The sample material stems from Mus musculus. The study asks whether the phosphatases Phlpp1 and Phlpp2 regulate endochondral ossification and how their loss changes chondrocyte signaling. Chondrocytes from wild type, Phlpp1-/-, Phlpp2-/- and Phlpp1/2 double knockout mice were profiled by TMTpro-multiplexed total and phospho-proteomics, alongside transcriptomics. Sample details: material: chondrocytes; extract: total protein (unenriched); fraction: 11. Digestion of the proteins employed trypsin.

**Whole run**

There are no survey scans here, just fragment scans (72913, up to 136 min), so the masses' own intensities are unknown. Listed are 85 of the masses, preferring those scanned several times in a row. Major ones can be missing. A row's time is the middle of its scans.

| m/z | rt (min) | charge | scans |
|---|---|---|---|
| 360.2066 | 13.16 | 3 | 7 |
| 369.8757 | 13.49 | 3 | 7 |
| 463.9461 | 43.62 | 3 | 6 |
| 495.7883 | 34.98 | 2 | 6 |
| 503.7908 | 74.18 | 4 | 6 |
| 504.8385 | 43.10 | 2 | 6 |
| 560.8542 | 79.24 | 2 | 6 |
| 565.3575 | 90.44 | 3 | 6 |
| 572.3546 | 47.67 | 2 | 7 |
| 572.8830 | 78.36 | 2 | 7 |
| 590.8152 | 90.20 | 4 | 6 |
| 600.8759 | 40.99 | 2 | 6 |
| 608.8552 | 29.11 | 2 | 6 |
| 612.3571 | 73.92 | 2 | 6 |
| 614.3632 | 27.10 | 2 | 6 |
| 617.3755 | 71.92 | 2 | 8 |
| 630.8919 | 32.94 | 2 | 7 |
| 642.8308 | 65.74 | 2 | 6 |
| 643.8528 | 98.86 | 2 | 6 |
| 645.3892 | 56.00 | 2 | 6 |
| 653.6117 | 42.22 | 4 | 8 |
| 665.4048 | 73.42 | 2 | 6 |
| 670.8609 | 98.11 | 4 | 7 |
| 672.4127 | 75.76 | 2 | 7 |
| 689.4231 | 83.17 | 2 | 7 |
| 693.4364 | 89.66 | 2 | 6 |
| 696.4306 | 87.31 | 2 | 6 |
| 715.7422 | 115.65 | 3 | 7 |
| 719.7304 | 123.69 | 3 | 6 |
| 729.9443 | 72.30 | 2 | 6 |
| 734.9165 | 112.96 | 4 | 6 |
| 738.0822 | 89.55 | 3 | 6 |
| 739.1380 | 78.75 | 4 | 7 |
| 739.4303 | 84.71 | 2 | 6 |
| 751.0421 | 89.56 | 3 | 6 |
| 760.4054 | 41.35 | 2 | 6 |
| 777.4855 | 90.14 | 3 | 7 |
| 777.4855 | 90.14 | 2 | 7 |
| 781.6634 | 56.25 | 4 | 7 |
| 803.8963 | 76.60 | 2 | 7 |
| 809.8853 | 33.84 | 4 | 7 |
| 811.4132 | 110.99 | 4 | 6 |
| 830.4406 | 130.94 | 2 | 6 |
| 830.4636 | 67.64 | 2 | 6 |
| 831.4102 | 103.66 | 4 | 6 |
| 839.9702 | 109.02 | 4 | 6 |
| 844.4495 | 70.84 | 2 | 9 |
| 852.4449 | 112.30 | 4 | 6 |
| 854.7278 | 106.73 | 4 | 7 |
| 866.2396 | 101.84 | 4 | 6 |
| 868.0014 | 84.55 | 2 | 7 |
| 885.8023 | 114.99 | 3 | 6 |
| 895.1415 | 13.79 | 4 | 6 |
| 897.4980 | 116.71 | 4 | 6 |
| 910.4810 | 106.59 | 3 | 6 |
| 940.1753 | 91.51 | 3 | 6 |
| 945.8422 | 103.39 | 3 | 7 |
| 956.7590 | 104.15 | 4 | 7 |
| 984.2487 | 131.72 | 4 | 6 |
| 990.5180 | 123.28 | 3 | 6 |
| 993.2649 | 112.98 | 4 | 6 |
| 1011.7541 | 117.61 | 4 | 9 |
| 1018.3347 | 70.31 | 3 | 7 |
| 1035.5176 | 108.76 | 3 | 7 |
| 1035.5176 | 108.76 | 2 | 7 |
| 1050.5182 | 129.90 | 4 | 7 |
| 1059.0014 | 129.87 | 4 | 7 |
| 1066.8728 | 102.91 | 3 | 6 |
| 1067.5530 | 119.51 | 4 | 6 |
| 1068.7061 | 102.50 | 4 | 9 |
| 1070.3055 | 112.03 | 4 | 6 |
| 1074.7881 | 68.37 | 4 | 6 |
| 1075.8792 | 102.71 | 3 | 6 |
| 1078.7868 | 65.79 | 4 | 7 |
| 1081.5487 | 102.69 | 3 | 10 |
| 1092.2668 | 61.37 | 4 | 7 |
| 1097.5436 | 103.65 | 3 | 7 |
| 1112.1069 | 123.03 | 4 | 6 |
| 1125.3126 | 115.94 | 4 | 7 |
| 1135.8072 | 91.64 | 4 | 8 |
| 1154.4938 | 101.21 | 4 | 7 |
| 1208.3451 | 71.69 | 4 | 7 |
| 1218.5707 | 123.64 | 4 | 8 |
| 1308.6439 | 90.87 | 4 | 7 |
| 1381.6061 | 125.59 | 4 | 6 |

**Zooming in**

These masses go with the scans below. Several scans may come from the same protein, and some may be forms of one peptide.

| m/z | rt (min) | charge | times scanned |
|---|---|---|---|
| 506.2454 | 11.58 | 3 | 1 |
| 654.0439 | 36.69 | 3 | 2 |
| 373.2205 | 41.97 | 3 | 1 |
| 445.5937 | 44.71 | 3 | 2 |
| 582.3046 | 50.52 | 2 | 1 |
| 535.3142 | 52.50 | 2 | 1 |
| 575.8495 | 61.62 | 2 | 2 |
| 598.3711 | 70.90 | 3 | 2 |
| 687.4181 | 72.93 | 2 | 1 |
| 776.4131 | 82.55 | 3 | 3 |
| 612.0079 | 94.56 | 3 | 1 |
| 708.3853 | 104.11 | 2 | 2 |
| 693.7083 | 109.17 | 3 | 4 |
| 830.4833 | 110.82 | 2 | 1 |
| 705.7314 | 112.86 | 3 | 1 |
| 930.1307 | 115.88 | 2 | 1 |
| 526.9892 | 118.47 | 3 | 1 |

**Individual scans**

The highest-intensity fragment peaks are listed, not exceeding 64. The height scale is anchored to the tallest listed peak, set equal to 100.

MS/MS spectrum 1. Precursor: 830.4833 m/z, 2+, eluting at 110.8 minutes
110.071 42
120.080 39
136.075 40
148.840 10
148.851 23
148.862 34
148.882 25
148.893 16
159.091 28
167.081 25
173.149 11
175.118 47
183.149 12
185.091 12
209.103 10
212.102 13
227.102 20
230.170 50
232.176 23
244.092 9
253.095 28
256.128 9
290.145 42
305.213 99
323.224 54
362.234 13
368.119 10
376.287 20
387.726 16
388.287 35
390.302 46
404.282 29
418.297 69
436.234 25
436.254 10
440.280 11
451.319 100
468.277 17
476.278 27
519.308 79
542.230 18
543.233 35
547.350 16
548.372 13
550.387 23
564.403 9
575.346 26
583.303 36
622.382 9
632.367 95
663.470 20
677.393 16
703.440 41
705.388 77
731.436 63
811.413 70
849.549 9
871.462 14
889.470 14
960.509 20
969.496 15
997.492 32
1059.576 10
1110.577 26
Likeliest peptide: [+304.2071]-YDLDWLVK[+304.2071]
How sure: 0.99
Other candidates: nothing close
From: Trimethyllysine dioxygenase, mitochondrial (Tmlhe, Q91ZE0)
Ions assigned: 136.08 is immonium Y, 159.09 is immonium W, 305.21 is cleaved tag, 440.28 is a1+, 451.32 is y1+, 468.28 is b1+, 550.39 is y2+, 583.30 is b2+, 663.47 is y3+, 811.41 is b4+, 849.55 is y4+, 969.50 is a5+, 997.49 is b5+, 1110.58 is b6+

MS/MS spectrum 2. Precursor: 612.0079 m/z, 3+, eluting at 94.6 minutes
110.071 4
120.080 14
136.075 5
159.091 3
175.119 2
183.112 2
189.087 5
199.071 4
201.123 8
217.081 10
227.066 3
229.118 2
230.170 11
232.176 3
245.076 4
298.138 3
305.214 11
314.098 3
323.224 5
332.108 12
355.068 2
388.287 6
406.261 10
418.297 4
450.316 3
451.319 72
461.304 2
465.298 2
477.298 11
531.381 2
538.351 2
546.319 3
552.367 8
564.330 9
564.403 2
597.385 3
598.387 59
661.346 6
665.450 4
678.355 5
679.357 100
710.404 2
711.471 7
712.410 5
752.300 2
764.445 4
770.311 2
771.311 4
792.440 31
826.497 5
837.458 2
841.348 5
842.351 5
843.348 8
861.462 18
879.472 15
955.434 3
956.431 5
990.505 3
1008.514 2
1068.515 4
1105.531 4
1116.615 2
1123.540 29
Likeliest peptide: [+304.2071]-TASDLSEDLFK[+304.2071]
How sure: 0.99
Other candidates: nothing close
From: RNA polymerase-associated protein RTF1 homolog (Rtf1, A2AQ19)
Ions assigned: 120.08 is immonium F, 183.11 is int. LS-H2O, 189.09 is int. SE-CO, 199.07 is int. SE-H2O, 201.12 is int. LS, 217.08 is int. SE, 227.07 is int. ED-H2O, 229.12 is int. DL, 245.08 is int. ED, 305.21 is cleaved tag, 314.10 is int. SED-H2O, 332.11 is int. SED, 406.26 is b1+, 451.32 is y1+, 477.30 is b2+, 546.32 is b3-H2O+, 564.33 is b3+, 598.39 is y2+, 661.35 is b4-H2O+, 679.36 is b4+, 711.47 is y3+, 764.45 is a5+, 792.44 is b5+, 826.50 is y4+, 861.46 is b6-H2O+, 879.47 is b6+, 990.51 is b7-H2O+, 1008.51 is b7+, 1105.53 is b8-H2O+, 1123.54 is b8+

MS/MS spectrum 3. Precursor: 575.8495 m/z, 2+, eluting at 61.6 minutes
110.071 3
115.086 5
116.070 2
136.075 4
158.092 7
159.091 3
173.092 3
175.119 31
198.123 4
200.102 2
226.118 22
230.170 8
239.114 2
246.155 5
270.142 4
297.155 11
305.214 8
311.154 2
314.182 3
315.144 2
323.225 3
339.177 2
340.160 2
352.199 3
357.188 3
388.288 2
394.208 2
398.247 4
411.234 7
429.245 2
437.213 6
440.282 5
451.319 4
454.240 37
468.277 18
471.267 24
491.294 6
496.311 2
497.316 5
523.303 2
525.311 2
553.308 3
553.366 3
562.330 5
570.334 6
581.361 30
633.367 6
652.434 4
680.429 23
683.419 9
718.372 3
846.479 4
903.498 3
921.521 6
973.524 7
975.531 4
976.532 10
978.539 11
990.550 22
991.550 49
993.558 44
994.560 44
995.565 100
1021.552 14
Likeliest peptide: [+304.2071]-YLVPQAR
How sure: 0.98
Other candidates: nothing close
From: Lon protease homolog, mitochondrial (Lonp1, Q8CGK3)
Ions assigned: 136.08 is immonium Y, 158.09 is y1-NH3+, 175.12 is y1+, 246.16 is y2+, 297.16 is int. PQA, 305.21 is cleaved tag, 357.19 is y3-NH3+, 440.28 is a1+, 454.24 is y4-NH3+, 468.28 is b1+, 471.27 is y4+, 553.31 is y5-NH3+, 553.37 is a2+, 570.33 is y5+, 581.36 is b2+, 652.43 is a3+, 680.43 is b3+, 683.42 is y6+

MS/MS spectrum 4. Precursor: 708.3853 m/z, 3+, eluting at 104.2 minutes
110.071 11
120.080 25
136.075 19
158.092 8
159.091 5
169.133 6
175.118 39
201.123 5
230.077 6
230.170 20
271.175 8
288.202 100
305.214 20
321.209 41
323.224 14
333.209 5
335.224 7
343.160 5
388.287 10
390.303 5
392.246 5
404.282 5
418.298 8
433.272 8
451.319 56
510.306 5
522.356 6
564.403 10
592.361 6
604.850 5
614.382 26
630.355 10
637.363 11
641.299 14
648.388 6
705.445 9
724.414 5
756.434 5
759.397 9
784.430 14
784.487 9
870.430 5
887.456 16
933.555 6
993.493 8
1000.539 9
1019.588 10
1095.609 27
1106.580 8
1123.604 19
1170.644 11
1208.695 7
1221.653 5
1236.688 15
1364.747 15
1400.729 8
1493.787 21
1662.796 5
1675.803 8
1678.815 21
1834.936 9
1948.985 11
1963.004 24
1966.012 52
Likeliest peptide: [+304.2071]-FRDTEGLIQEINDLR
How sure: 0.99
Other candidates: nothing close
From: Liprin-beta-1 (Ppfibp1, Q8C8U0)
Ions assigned: 120.08 is immonium F, 158.09 is y1-NH3+, 175.12 is y1+, 271.18 is y2-NH3+, 288.20 is y2+, 305.21 is cleaved tag, 343.16 is int. IND, 630.36 is y5+, 759.40 is y6+, 870.43 is y7-NH3+, 887.46 is y7+, 993.49 is b6-NH3+, 1000.54 is y8+, 1095.61 is y9-H2O+, 1106.58 is b7-NH3+, 1123.60 is b7+, 1170.64 is y10+, 1208.70 is a8+, 1236.69 is b8+, 1364.75 is b9+, 1400.73 is y12+, 1493.79 is b10+
Likely co-fragmented peptide: [+304.2071]-SISIIDSPGILSGEK[+304.2071] [z=3] - 451.32 is y1+, 592.36 is b3+, 705.45 is b4+, 724.41 is y4+, 933.56 is b6+

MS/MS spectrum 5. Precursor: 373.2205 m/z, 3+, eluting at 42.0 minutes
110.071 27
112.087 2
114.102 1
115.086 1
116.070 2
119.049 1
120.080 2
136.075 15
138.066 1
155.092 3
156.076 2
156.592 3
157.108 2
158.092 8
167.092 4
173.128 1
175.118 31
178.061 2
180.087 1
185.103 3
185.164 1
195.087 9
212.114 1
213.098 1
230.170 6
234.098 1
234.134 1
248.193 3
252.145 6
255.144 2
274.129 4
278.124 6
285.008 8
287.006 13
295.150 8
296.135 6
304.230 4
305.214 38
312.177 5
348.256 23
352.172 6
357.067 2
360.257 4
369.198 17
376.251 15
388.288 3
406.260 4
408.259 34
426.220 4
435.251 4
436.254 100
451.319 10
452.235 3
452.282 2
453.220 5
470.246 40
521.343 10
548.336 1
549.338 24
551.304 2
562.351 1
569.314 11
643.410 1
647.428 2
Likeliest peptide: [+304.2071]-MIVTGHR
How sure: 0.99
Other candidates: nothing close
From: Lon protease homolog, mitochondrial (Lonp1, Q8CGK3)
Ions assigned: 110.07 is immonium H, 112.09 is immonium R-NH3, 156.59 is y2++, 157.11 is y1-H2O+, 158.09 is y1-NH3+, 167.09 is int. GH-CO, 175.12 is y1+, 185.10 is y3++, 195.09 is int. GH, 278.12 is int. TGH-H2O, 295.15 is y2-NH3+, 296.14 is int. TGH, 305.21 is cleaved tag, 312.18 is y2+, 352.17 is y3-NH3+, 369.20 is y3+, 408.26 is a1+, 436.25 is b1+, 452.24 is y4-H2O+, 453.22 is y4-NH3+, 470.25 is y4+, 521.34 is a2+, 549.34 is b2+, 551.30 is y5-H2O+, 569.31 is y5+

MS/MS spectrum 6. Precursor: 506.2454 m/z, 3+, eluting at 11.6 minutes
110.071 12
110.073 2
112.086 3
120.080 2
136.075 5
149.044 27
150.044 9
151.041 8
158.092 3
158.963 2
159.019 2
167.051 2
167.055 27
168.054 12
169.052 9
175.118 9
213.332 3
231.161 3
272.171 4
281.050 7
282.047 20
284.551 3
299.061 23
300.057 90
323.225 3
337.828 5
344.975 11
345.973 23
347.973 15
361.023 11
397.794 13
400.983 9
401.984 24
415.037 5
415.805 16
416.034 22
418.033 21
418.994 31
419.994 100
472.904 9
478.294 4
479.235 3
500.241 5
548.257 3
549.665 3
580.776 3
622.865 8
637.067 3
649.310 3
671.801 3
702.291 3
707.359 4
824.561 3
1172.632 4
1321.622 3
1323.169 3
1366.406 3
Likeliest peptide: not identified

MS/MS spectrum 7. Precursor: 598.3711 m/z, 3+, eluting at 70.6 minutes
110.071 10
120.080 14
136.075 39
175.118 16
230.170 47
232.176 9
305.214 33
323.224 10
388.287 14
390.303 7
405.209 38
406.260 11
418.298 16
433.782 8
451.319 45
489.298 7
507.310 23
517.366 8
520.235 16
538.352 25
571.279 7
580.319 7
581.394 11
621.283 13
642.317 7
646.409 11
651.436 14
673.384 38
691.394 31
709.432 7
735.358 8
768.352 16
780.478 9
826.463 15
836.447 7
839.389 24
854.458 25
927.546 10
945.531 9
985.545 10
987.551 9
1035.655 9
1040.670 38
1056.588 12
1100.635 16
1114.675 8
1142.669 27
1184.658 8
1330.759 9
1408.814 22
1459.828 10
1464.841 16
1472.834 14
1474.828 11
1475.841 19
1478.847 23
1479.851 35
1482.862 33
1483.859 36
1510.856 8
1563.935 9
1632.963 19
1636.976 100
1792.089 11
Likeliest peptide: [+304.2071]-K[+304.2071]EFELSK[+304.2071]
How sure: 0.99
Other candidates: nothing close
From: Lon protease homolog, mitochondrial (Lonp1, Q8CGK3)
Ions assigned: 120.08 is immonium F, 305.21 is cleaved tag, 433.78 is b2++, 451.32 is y1+, 538.35 is y2+, 651.44 is y3+, 780.48 is y4+, 927.55 is y5+, 1056.59 is y6+, 1114.68 is a4+, 1142.67 is b4+

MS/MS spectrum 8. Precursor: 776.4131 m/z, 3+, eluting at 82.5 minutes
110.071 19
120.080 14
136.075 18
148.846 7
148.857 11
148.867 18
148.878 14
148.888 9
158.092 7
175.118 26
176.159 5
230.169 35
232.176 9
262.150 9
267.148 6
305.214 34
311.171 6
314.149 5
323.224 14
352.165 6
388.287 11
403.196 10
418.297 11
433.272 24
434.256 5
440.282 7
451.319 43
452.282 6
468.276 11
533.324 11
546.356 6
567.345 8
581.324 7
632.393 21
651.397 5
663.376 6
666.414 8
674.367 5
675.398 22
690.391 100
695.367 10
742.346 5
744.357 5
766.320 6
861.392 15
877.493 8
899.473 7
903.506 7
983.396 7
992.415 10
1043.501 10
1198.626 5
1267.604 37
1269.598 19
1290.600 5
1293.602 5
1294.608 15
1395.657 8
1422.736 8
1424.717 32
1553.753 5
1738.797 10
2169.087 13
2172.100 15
Likeliest peptide: [+304.2071]-QLEVEPEGLEPEAEK[+304.2071] + a sodium ion in place of a proton (+21.982 Da) (site open)
How sure: 0.90
Other candidates: nothing close
From: Lon protease homolog, mitochondrial (Lonp1, Q8CGK3)
Ions assigned: 305.21 is cleaved tag, 433.27 is b1+, 451.32 is y1+, 546.36 is b2+, 651.40 is y3+, 675.40 is b3+, 899.47 is y5+, 903.51 is b5+, 1198.63 is y8+, 1424.72 is y10+, 1553.75 is y11+

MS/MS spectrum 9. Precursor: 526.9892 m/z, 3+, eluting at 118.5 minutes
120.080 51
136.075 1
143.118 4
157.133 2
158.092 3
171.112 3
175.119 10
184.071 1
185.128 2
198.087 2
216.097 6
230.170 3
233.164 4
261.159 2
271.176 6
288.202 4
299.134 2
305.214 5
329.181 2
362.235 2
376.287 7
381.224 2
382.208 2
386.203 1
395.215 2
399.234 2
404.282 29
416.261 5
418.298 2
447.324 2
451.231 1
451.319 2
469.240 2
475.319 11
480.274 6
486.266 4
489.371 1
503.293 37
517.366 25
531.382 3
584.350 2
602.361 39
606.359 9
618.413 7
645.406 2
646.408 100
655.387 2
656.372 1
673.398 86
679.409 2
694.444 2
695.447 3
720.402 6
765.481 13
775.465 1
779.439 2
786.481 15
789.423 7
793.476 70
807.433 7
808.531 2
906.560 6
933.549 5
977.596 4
Likeliest peptide: [+304.2071]-VLEFIAVSQLR
How sure: 0.99
Other candidates: nothing close
From: Lon protease homolog, mitochondrial (Lonp1, Q8CGK3)
Ions assigned: 120.08 is immonium F, 143.12 is int. AV-CO, 157.13 is int. IA-CO, 158.09 is y1-NH3+, 171.11 is int. AV, 175.12 is y1+, 185.13 is int. IA, 198.09 is int. SQ-H2O, 216.10 is int. SQ, 233.16 is int. FI-CO, 261.16 is int. FI, 271.18 is y2-NH3+, 288.20 is y2+, 305.21 is cleaved tag, 329.18 is int. SQL, 376.29 is a1+, 386.20 is int. AVSQ, 399.23 is y3-NH3+, 404.28 is b1+, 416.26 is y3+, 486.27 is y4-NH3+, 489.37 is a2+, 503.29 is y4+, 517.37 is b2+, 584.35 is y5-H2O+, 602.36 is y5+, 618.41 is a3+, 646.41 is b3+, 655.39 is y6-H2O+, 656.37 is y6-NH3+, 673.40 is y6+, 765.48 is a4+, 775.47 is b4-H2O+, 786.48 is y7+, 793.48 is b4+, 906.56 is b5+, 933.55 is y8+, 977.60 is b6+

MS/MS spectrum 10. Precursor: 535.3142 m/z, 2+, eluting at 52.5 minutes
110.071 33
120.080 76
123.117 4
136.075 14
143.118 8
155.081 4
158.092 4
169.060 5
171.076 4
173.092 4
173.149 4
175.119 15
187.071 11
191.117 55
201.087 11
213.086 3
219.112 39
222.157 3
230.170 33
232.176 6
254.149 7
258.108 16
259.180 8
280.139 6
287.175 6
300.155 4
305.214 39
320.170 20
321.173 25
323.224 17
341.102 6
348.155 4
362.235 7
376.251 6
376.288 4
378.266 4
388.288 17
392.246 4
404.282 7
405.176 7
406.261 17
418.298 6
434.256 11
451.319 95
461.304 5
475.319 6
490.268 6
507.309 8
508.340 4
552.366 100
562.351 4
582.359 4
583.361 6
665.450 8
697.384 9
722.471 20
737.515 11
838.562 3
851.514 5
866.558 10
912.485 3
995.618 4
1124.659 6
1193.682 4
Likeliest peptide: FAEGITK[+304.2071]
How sure: 0.95
Other candidates: nothing close
From: Exosome RNA helicase MTR4 (Mtrex, Q9CZU3)
Ions assigned: 120.08 is immonium F, 169.06 is int. EG-H2O, 173.09 is int. AE-CO, 187.07 is int. EG, 191.12 is a2+, 201.09 is int. AE, 219.11 is b2+, 258.11 is int. AEG, 300.16 is int. EGI, 305.21 is cleaved tag, 348.16 is b3+, 405.18 is b4+, 451.32 is y1+, 552.37 is y2+, 665.45 is y3+, 722.47 is y4+, 851.51 is y5+

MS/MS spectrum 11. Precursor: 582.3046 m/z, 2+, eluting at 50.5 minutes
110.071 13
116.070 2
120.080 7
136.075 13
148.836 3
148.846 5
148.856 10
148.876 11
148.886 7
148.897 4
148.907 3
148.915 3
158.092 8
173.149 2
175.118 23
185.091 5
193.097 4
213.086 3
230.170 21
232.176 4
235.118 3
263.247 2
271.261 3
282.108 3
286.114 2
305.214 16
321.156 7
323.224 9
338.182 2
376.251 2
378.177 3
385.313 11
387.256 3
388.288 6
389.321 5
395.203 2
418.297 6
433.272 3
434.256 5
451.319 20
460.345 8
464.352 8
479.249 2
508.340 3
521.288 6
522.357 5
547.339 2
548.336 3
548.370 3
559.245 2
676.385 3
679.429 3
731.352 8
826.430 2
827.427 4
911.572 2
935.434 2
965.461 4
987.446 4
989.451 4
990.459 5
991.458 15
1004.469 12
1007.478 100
Likeliest peptide: [+304.2071]-ESFTGYR
How sure: 0.55
Other candidates: nothing close
From: Trimethyllysine dioxygenase, mitochondrial (Tmlhe, Q91ZE0), if the peptide is right
Ions assigned: 120.08 is immonium F, 136.08 is immonium Y, 158.09 is y1-NH3+, 175.12 is y1+, 305.21 is cleaved tag, 321.16 is y2-NH3+, 338.18 is y2+, 378.18 is y3-NH3+, 395.20 is y3+, 434.26 is b1+, 521.29 is b2+, 826.43 is b5+

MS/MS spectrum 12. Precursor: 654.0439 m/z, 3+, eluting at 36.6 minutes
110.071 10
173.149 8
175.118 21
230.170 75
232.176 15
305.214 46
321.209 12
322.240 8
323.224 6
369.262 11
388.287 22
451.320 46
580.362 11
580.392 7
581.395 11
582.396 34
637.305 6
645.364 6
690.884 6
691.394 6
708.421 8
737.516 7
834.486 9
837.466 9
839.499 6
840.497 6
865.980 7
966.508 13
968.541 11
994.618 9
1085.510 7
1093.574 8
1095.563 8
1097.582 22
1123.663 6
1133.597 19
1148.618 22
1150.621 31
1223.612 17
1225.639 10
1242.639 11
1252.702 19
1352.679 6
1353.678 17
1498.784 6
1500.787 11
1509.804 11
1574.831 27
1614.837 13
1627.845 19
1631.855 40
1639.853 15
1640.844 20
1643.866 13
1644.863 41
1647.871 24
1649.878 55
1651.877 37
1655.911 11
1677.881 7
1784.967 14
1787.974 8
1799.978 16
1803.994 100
Likeliest peptide: [+304.2071]-K[+304.2071]QEEEQEK[+304.2071]
How sure: 0.99
Other candidates: nothing close
From: RNA polymerase-associated protein RTF1 homolog (Rtf1, A2AQ19)
Ions assigned: 305.21 is cleaved tag, 369.26 is b1++, 451.32 is y1+, 580.36 is y2+, 690.88 is b6++, 691.39 is y3-NH3+, 708.42 is y3+, 737.52 is b1+, 837.47 is y4+, 966.51 is y5+, 994.62 is b3+, 1123.66 is b4+, 1223.61 is y7+, 1252.70 is b5+, 1509.80 is b7+

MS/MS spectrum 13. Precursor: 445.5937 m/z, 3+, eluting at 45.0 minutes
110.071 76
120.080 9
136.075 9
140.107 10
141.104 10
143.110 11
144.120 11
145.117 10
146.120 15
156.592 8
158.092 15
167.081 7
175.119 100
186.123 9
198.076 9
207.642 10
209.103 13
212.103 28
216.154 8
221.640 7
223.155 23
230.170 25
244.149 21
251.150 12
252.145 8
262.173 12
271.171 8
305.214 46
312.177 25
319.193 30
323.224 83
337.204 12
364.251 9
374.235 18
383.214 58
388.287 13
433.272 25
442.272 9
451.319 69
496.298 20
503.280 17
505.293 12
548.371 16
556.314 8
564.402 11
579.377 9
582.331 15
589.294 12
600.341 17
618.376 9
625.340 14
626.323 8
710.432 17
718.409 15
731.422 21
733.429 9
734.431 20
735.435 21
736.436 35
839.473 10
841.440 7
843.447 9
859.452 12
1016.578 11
Likeliest peptide: unknown

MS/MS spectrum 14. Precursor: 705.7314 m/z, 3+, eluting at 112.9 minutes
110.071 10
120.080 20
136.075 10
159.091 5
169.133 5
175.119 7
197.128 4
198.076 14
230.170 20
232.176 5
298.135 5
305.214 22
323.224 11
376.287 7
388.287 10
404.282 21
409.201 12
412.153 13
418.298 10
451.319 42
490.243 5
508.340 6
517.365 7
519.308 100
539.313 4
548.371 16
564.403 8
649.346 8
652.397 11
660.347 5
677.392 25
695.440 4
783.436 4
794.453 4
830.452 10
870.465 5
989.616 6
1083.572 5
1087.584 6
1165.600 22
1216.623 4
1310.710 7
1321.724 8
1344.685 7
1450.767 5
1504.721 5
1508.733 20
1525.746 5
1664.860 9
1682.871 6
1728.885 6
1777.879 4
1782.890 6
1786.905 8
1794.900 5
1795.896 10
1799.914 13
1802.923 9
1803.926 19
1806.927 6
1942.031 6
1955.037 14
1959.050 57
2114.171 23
Likeliest peptide: not identified

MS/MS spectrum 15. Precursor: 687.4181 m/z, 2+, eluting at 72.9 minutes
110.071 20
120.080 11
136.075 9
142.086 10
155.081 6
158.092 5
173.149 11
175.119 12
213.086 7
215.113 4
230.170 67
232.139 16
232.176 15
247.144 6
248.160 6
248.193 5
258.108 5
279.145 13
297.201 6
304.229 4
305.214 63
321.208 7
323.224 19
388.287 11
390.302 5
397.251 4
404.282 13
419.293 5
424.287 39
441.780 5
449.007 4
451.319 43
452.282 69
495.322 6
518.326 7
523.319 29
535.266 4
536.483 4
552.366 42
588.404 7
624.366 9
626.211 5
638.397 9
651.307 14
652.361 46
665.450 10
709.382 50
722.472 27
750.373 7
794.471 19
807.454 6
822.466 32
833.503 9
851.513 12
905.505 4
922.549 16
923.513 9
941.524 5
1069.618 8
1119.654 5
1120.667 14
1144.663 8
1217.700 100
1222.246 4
Relative to scan 10, the neutral mass is about 304.21 Da heavier. Recurring here: scan 10's y1+, y2+, y3+, y4+ and y5+. Shifted by that mass: that scan's b2+ to 523.32, b3+ to 652.36, b4+ to 709.38.
Likeliest peptide: [+304.2071]-FAEGITK[+304.2071]
How sure: 0.99
Other candidates: nothing close
From: Exosome RNA helicase MTR4 (Mtrex, Q9CZU3)
Ions assigned: 120.08 is immonium F, 258.11 is int. AEG, 305.21 is cleaved tag, 424.29 is a1+, 451.32 is y1+, 452.28 is b1+, 495.32 is a2+, 523.32 is b2+, 552.37 is y2+, 624.37 is a3+, 652.36 is b3+, 665.45 is y3+, 709.38 is b4+, 722.47 is y4+, 794.47 is a5+, 822.47 is b5+, 833.50 is y5-H2O+, 851.51 is y5+, 905.51 is b6-H2O+, 922.55 is y6+, 923.51 is b6+

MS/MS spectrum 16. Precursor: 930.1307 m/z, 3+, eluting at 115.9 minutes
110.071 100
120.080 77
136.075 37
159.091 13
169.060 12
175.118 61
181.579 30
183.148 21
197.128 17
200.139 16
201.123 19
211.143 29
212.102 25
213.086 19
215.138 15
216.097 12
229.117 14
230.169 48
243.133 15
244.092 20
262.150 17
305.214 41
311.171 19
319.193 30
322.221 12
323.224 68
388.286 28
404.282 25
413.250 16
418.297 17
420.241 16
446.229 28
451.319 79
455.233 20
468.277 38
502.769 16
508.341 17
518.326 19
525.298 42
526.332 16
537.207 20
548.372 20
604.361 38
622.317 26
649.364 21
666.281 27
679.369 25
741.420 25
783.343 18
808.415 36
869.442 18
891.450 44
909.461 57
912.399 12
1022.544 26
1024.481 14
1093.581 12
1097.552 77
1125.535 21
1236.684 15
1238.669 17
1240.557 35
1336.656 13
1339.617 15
Likeliest peptide: none found

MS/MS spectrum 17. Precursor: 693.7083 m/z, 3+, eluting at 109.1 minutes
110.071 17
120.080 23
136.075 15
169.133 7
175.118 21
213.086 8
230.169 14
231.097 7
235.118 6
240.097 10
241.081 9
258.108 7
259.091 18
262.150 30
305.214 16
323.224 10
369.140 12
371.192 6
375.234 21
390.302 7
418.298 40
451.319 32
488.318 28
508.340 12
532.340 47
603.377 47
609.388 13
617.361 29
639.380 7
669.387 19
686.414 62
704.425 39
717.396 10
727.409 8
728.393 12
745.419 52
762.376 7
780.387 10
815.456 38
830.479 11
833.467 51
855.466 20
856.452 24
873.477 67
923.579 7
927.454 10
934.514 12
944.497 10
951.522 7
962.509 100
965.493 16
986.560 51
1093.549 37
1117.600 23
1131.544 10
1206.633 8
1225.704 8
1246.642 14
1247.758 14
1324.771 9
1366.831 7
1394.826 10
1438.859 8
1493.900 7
Likeliest peptide: [+304.2071]-LNATEEMLQQELLSR
How sure: 0.99
Other candidates: nothing close
From: Liprin-beta-1 (Ppfibp1, Q8C8U0)
Ions assigned: 175.12 is y1+, 213.09 is int. TE-H2O, 231.10 is int. TE, 240.10 is int. QE-H2O, 241.08 is int. EE-H2O, 258.11 is int. QE, 259.09 is int. EE, 262.15 is y2+, 305.21 is cleaved tag, 371.19 is int. QEL, 375.23 is y3+, 390.30 is a1+, 418.30 is b1+, 488.32 is y4+, 532.34 is b2+, 603.38 is b3+, 617.36 is y5+, 686.41 is b4-H2O+, 704.43 is b4+, 727.41 is y6-H2O+, 728.39 is y6-NH3+, 745.42 is y6+, 815.46 is b5-H2O+, 833.47 is b5+, 855.47 is y7-H2O+, 856.45 is y7-NH3+, 873.48 is y7+, 934.51 is a6+, 944.50 is b6-H2O+, 962.51 is b6+, 986.56 is y8+, 1093.55 is b7+, 1117.60 is y9+, 1206.63 is b8+, 1246.64 is y10+

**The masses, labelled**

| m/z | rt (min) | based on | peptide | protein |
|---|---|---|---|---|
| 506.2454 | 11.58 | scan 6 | no label | - |
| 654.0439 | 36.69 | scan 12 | [+304.2071]-K[+304.2071]QEEEQEK[+304.2071] | Rtf1 |
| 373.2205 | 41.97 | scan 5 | [+304.2071]-MIVTGHR | Lonp1 |
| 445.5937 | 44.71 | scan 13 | no label | - |
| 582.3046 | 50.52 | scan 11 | [+304.2071]-ESFTGYR (uncertain) | Tmlhe, if the peptide is right |
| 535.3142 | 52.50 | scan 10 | FAEGITK[+304.2071] | Mtrex |
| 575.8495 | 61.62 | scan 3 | [+304.2071]-YLVPQAR | Lonp1 |
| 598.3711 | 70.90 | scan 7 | [+304.2071]-K[+304.2071]EFELSK[+304.2071] | Lonp1 |
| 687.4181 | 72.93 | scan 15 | [+304.2071]-FAEGITK[+304.2071] | Mtrex |
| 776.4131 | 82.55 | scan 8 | [+304.2071]-QLEVEPEGLEPEAEK[+304.2071] + a sodium ion in place of a proton (+21.982 Da) (site open) | Lonp1 |
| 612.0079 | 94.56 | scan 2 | [+304.2071]-TASDLSEDLFK[+304.2071] | Rtf1 |
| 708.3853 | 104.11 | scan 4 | [+304.2071]-FRDTEGLIQEINDLR | Ppfibp1 |
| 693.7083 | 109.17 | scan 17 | [+304.2071]-LNATEEMLQQELLSR | Ppfibp1 |
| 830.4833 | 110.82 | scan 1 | [+304.2071]-YDLDWLVK[+304.2071] | Tmlhe |
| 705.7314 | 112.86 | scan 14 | no label | - |
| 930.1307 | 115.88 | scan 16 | no label | - |
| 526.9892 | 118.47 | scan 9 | [+304.2071]-VLEFIAVSQLR | Lonp1 |

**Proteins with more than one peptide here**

- Scans 2 and 12: 2 peptides of RNA polymerase-associated protein RTF1 homolog (Rtf1, A2AQ19). These scans cover residues 247-254 and 655-665 of its 715 residues.
- Scans 3, 5, 7, 8 and 9: 5 peptides of Lon protease homolog, mitochondrial (Lonp1, Q8CGK3). These scans cover residues 194-200, 207-221, 357-363, 490-500 and 662-668 of its 949 residues.
- Scans 4 and 17: 2 peptides of Liprin-beta-1 (Ppfibp1, Q8C8U0). These scans cover residues 148-162 and 197-211 of its 969 residues.